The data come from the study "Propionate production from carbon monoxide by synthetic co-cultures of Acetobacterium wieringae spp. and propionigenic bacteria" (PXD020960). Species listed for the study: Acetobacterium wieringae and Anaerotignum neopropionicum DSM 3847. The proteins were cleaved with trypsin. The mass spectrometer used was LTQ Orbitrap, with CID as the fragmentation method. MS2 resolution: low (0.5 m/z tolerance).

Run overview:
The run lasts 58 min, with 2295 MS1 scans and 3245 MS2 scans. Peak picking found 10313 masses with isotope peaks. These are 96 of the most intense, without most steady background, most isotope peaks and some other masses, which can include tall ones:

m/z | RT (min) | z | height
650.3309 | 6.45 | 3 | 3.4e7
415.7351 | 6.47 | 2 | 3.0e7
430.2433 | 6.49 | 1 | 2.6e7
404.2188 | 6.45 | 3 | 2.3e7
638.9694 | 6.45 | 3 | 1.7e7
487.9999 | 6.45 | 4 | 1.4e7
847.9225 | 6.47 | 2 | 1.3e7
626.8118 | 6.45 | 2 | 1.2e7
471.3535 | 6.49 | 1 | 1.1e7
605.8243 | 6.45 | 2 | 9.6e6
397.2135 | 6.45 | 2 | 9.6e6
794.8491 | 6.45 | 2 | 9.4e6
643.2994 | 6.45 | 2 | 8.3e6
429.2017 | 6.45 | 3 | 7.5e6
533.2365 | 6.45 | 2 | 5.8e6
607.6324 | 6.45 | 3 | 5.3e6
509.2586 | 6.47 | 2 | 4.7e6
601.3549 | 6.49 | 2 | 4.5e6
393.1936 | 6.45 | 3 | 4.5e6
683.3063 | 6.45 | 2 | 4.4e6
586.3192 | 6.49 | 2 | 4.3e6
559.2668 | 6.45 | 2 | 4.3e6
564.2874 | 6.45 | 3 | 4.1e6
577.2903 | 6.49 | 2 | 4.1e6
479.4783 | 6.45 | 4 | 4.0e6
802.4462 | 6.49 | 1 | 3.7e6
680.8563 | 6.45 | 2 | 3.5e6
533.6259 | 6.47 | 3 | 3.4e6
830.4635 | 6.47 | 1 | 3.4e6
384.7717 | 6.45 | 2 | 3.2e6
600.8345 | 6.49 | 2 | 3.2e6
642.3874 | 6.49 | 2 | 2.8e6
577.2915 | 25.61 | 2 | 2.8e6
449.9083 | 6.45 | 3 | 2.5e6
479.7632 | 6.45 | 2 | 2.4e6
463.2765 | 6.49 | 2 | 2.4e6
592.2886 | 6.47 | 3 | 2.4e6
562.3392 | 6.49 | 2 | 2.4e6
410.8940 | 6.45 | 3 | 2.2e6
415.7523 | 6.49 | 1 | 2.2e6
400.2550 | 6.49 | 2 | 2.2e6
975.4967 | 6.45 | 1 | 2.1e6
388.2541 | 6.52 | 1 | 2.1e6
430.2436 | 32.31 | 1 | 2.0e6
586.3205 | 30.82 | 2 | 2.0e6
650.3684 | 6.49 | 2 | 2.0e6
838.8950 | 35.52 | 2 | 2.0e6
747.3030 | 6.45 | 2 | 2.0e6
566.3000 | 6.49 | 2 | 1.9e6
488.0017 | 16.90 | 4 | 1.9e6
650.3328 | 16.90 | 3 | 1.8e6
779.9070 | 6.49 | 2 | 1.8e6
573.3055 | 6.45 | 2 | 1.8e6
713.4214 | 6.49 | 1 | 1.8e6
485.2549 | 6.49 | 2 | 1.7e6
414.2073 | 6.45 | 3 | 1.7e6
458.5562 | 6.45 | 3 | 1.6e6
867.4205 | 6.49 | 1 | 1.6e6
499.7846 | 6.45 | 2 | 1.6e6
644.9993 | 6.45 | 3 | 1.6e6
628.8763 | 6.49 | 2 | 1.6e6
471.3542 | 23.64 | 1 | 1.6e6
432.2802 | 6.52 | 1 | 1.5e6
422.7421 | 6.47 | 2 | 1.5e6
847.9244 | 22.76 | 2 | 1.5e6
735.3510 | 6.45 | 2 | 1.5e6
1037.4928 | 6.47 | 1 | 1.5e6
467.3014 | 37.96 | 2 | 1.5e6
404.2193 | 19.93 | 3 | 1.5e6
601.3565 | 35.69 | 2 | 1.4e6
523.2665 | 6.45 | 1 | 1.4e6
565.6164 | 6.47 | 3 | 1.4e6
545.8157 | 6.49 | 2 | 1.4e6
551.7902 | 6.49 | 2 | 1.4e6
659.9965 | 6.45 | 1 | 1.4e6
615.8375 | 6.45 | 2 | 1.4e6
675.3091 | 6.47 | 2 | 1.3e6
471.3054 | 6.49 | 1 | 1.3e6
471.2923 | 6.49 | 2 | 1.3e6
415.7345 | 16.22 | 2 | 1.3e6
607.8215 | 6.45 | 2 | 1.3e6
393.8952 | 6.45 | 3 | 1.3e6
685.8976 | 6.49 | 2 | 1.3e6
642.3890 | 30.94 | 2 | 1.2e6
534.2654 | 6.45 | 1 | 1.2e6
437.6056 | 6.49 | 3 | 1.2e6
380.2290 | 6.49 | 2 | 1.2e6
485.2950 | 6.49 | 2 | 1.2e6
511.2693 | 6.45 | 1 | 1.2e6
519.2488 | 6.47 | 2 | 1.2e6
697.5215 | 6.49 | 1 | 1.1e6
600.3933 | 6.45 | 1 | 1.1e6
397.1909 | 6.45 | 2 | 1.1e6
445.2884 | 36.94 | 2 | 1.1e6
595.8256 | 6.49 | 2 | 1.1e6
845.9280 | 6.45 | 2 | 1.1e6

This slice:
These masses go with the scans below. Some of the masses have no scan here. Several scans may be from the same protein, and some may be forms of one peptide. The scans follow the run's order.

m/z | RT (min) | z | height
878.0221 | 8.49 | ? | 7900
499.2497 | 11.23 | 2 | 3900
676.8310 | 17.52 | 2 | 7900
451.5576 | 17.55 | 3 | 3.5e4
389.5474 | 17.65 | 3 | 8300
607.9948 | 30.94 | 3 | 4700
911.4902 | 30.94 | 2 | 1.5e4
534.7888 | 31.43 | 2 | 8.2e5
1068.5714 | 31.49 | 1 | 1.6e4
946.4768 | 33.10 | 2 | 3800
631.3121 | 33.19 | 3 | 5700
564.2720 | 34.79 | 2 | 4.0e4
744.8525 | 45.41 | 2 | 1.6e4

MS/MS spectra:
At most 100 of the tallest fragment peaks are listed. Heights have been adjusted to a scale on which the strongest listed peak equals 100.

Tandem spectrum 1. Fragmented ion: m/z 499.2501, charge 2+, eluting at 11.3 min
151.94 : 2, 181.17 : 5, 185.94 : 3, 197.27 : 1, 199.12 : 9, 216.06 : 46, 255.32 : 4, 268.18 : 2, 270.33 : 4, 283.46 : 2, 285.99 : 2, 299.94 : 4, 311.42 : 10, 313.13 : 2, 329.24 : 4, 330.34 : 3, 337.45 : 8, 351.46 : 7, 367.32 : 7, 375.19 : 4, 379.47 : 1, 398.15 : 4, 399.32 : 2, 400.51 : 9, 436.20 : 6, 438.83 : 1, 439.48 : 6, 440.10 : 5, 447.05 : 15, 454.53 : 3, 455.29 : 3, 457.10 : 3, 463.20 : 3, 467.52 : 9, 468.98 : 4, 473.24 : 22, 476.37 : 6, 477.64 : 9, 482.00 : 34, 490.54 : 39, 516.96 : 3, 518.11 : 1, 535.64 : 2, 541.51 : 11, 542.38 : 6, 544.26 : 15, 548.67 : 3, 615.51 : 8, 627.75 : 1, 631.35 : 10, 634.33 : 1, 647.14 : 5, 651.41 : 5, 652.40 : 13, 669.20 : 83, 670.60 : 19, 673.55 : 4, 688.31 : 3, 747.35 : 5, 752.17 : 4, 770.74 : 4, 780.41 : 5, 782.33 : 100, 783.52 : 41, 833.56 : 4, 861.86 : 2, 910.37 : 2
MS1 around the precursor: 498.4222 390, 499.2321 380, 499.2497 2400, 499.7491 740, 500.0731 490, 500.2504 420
Putative peptide: SQIQSSGYK (99%)
Peak identities: 199.12 b(2)-NH3; 216.06 b(2); 329.24 b(3); 367.32 y(3); 436.20 y(4)-H2O; 457.10 b(4); 490.54 precursor-H2O++; 541.51 y(5); 544.26 b(5); 631.35 b(6); 651.41 y(6)-H2O; 652.40 y(6)-NH3; 669.20 y(6); 688.31 b(7); 782.33 y(7); 783.52 y(7) 13C

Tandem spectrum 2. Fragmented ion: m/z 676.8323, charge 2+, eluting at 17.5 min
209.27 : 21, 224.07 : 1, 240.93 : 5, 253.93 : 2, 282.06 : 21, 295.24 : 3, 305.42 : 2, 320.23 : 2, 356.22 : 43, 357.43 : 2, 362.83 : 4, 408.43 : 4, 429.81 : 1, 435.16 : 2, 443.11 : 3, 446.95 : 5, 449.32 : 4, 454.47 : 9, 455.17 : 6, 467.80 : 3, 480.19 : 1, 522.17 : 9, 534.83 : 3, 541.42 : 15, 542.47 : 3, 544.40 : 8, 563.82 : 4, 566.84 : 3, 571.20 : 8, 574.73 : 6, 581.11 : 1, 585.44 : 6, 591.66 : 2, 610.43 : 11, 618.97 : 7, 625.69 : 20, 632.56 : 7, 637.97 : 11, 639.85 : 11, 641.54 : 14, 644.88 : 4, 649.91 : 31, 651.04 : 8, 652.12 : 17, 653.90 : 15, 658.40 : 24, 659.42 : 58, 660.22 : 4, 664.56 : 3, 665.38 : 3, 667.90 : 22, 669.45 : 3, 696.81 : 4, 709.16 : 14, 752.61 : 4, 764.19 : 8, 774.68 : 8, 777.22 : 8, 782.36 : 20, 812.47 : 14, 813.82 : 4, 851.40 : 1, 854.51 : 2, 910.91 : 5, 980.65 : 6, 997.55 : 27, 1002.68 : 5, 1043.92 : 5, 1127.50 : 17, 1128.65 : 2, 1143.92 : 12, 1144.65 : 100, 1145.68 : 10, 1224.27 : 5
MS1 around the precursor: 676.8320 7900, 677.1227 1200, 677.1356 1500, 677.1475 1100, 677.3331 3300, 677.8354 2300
Compared with scan 1, this peptide measures about 355.16 Da heavier. Recurring here: scan 1's y(5), y(6) and y(7). Moved by the same mass: scan 1's b(2) to 571.20 (b(5) here), b(4) to 812.47 (b(7) here).
Putative peptide: AHFSQIQSSGYK (99%)
Peak identities: 209.27 b(2); 356.22 b(3); 443.11 b(4); 454.47 y(4); 541.42 y(5); 542.47 y(5) 13C; 571.20 b(5); 641.54 y(11)++; 667.90 precursor-H2O++; 669.45 y(6); 782.36 y(7); 812.47 b(7); 980.65 y(9)-NH3; 997.55 y(9); 1144.65 y(10); 1145.68 y(10) 13C

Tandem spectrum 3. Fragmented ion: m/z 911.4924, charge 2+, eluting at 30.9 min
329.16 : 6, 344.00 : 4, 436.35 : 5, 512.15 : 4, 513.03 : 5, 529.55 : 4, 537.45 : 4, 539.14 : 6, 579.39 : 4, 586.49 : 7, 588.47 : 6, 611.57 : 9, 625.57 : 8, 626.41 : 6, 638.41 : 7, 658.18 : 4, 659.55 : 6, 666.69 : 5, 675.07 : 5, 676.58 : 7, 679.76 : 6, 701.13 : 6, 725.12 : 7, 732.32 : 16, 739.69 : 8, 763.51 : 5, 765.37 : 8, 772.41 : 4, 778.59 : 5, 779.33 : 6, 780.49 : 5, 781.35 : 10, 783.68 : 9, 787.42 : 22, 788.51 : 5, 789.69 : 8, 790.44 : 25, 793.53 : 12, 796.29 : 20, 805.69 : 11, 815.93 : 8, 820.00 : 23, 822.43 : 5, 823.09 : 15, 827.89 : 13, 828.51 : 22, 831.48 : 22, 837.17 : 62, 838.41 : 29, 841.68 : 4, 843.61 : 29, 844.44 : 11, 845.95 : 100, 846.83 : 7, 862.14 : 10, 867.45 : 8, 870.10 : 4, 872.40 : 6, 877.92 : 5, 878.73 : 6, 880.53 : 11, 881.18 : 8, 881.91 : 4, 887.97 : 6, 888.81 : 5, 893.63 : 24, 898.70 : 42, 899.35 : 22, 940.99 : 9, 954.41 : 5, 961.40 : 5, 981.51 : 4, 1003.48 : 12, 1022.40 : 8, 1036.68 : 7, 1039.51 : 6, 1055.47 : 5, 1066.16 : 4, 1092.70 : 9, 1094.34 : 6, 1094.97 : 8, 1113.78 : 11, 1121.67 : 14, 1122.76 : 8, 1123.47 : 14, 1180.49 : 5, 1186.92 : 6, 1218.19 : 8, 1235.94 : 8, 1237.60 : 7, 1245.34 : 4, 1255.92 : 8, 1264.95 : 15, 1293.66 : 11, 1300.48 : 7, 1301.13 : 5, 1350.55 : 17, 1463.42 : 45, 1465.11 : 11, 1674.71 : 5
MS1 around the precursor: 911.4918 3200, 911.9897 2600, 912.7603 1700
Putative peptide: EITQGPKGPQAENIQVI (99%)
Peak identities: 344.00 b(3); 512.15 b(5)-NH3; 732.32 b(14)++; 781.35 y(15)-H2O++; 790.44 y(15)++; 796.29 b(15)++; 845.95 b(16)++; 1293.66 y(12); 1350.55 b(13) or y(13); 1463.42 b(14); 1674.71 y(16)-H2O

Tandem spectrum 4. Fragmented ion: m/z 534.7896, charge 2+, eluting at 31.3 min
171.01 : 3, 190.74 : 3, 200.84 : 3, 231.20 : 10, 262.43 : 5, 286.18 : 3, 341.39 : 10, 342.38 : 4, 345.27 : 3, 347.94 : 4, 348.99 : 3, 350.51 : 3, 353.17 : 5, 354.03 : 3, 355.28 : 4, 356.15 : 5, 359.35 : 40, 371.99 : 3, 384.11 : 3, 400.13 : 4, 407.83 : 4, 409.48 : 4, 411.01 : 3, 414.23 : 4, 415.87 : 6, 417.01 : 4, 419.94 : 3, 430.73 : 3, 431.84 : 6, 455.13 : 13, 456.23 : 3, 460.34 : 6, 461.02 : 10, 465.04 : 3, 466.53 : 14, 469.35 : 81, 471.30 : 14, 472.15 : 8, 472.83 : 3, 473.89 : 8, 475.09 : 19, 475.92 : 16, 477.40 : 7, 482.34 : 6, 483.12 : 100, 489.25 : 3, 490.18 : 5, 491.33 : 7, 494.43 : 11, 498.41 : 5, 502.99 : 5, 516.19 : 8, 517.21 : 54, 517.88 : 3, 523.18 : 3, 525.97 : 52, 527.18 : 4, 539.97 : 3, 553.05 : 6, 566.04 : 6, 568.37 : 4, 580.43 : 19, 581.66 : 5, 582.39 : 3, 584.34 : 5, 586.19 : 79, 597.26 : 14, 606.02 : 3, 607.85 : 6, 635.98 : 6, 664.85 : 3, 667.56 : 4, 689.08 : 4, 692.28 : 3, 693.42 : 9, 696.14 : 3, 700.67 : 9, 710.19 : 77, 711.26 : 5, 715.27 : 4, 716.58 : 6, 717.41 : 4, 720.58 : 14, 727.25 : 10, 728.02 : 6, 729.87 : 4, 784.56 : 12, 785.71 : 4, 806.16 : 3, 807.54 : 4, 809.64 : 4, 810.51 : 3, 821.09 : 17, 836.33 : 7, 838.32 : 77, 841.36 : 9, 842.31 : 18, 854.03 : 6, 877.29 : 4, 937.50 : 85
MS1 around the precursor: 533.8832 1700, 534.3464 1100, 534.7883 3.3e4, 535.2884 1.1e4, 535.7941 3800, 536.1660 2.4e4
Putative peptide: GPQAENIQVI (99%)
Peak identities: 231.20 y(2); 359.35 y(3); 455.13 y(4)-NH3 or a(5); 483.12 b(5); 525.97 precursor-H2O++; 586.19 y(5); 597.26 b(6); 692.28 b(7)-H2O; 693.42 b(7)-NH3; 710.19 b(7); 711.26 b(7) 13C; 715.27 y(6); 838.32 b(8); 937.50 b(9)

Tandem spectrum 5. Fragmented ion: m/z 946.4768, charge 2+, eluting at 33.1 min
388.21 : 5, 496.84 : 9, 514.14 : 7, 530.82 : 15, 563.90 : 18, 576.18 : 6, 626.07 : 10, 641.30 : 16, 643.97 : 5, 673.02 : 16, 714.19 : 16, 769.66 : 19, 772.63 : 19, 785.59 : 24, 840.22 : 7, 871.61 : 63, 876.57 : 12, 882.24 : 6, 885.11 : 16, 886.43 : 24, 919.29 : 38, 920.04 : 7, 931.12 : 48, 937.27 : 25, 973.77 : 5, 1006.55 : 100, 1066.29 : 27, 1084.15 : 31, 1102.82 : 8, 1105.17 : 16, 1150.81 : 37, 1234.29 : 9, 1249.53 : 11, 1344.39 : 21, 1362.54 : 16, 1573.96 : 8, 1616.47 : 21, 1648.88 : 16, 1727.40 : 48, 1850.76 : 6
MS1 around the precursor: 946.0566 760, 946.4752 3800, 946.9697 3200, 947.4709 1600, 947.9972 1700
Putative peptide: TLEEGQEVSFEITQGPK (90%)
Peak identities: 641.30 b(6)-NH3; 673.02 y(12)-H2O++; 772.63 y(7); 886.43 b(8); 919.29 y(8); 937.27 precursor-H2O++; 1006.55 y(9); 1249.53 b(11); 1362.54 b(12) or y(12); 1648.88 b(15)

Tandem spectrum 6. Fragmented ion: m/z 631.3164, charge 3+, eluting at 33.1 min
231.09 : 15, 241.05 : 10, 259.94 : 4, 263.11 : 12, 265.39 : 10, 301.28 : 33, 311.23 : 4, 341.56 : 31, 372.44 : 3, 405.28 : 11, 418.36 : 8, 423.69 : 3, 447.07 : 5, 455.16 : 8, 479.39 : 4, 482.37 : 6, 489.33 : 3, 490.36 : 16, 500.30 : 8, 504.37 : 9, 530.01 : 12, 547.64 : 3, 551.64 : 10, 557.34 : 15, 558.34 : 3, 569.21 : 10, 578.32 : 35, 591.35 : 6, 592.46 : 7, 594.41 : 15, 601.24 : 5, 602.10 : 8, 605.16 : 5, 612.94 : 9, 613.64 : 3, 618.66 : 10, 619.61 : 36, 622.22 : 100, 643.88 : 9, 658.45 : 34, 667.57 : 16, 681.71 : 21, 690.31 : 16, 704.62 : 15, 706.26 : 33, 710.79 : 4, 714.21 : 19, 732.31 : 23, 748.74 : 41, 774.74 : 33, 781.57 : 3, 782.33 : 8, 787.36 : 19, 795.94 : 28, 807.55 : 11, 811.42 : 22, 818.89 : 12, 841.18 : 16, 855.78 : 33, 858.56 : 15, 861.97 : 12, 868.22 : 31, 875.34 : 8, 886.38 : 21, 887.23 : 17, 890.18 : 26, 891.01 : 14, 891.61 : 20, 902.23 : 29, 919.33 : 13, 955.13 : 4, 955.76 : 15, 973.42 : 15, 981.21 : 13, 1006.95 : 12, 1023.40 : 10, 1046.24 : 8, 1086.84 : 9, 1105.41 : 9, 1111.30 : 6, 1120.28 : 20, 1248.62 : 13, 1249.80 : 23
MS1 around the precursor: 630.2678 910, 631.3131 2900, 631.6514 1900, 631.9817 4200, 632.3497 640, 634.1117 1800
Putative peptide: TLEEGQEVSFEITQGPK (99%)
Peak identities: 301.28 y(3); 455.16 b(4)-H2O; 658.45 b(6); 681.71 y(12)++ or b(12)++; 710.79 y(13)++; 732.31 b(13)++; 774.74 y(14)++; 787.36 b(7); 886.38 b(8); 973.42 b(9); 1249.80 b(11)

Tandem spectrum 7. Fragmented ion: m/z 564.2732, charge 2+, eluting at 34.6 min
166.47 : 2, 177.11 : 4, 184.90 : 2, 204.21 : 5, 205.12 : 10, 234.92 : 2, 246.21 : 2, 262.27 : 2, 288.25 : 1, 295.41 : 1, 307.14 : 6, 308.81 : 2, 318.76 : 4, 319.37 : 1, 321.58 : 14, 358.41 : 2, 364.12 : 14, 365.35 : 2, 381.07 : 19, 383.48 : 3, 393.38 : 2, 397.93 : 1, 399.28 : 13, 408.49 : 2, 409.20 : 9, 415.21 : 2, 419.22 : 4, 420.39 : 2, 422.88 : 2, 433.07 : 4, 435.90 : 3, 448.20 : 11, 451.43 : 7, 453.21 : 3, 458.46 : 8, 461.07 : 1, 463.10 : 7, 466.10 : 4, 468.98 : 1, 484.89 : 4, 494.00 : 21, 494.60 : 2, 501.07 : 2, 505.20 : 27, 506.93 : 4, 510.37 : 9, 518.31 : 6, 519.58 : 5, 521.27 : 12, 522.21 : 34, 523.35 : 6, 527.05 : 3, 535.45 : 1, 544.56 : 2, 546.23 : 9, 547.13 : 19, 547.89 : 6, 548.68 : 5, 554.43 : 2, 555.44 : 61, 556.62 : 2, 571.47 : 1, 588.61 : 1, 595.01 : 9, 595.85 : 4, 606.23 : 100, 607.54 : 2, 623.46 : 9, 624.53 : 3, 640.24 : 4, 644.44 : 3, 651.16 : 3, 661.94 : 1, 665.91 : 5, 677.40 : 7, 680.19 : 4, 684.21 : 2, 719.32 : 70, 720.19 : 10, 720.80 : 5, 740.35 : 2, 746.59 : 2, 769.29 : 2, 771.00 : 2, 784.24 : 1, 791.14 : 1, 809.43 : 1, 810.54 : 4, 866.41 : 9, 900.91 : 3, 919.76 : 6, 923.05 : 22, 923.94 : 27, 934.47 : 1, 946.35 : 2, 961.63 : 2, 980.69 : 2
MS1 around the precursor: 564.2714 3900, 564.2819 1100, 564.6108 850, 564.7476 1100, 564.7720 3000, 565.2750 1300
Putative peptide: GFGFITGEDGK (99%)
Peak identities: 177.11 a(2); 204.21 y(2); 205.12 b(2); 409.20 b(4); 448.20 y(4); 505.20 y(5); 522.21 b(5); 523.35 b(5) 13C; 555.44 precursor-H2O++; 606.23 y(6); 719.32 y(7); 720.19 y(7) 13C; 866.41 y(8)

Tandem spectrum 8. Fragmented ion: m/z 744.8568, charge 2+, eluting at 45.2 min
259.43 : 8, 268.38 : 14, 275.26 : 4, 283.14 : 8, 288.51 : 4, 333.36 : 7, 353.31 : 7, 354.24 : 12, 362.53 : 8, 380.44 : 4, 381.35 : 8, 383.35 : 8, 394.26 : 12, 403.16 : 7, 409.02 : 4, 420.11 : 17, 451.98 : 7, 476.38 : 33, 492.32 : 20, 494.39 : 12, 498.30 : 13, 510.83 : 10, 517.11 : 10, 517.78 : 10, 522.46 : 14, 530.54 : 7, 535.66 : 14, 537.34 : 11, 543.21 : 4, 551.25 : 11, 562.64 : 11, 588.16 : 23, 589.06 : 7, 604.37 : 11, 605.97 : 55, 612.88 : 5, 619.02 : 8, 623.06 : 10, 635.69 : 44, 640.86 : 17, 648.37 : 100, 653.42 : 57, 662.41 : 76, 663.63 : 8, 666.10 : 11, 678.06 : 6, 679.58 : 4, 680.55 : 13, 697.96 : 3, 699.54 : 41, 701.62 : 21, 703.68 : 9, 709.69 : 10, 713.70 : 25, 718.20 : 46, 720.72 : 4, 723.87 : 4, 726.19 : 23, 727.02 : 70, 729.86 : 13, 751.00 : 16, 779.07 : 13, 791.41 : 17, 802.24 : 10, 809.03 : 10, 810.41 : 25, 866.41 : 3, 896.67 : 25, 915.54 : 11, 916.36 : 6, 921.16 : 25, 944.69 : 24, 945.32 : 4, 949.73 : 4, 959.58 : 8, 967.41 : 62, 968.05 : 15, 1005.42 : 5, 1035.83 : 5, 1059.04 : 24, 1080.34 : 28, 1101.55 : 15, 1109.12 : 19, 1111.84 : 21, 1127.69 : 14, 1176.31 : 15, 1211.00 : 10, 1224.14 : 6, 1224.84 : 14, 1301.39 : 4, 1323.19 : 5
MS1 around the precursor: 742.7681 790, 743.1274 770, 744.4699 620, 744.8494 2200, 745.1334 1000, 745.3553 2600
Compared with scan 7, the neutral mass is about 361.17 Da heavier. Shared peaks include scan 7's b(4). Moved by the same mass: scan 7's y(5) to 866.41 (y(8) here), y(6) to 967.41 (y(9) here), y(7) to 1080.34 (y(10) here).
Putative peptide: GFGFITGEDGKDVF (95%)
Peak identities: 409.02 b(4); 623.06 b(6); 662.41 b(13)++; 809.03 y(7) or b(8); 866.41 y(8); 967.41 y(9); 1080.34 y(10)

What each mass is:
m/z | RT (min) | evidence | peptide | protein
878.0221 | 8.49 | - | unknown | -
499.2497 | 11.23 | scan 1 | SQIQSSGYK | cspL
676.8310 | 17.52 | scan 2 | AHFSQIQSSGYK | cspL
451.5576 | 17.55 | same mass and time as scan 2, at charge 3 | AHFSQIQSSGYK | cspL
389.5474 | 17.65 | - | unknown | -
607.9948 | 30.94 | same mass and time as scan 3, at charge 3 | EITQGPKGPQAENIQVI | cspL
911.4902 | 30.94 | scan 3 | EITQGPKGPQAENIQVI | cspL
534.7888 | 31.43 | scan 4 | GPQAENIQVI | cspL
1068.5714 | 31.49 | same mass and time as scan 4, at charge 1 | GPQAENIQVI | cspL
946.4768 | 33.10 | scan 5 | TLEEGQEVSFEITQGPK | cspL
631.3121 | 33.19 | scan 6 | TLEEGQEVSFEITQGPK | cspL
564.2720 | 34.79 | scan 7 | GFGFITGEDGK | cspL
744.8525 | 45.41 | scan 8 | GFGFITGEDGKDVF | cspL

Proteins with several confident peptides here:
- Scans 1, 2, 3, 4, 5, 6, 7 and 8: 7 peptides of Cold shock protein 2 (cspL, A0A1F2PKT1, Acetobacterium wieringae). These scans cover residues 14-66 of its 66 residues.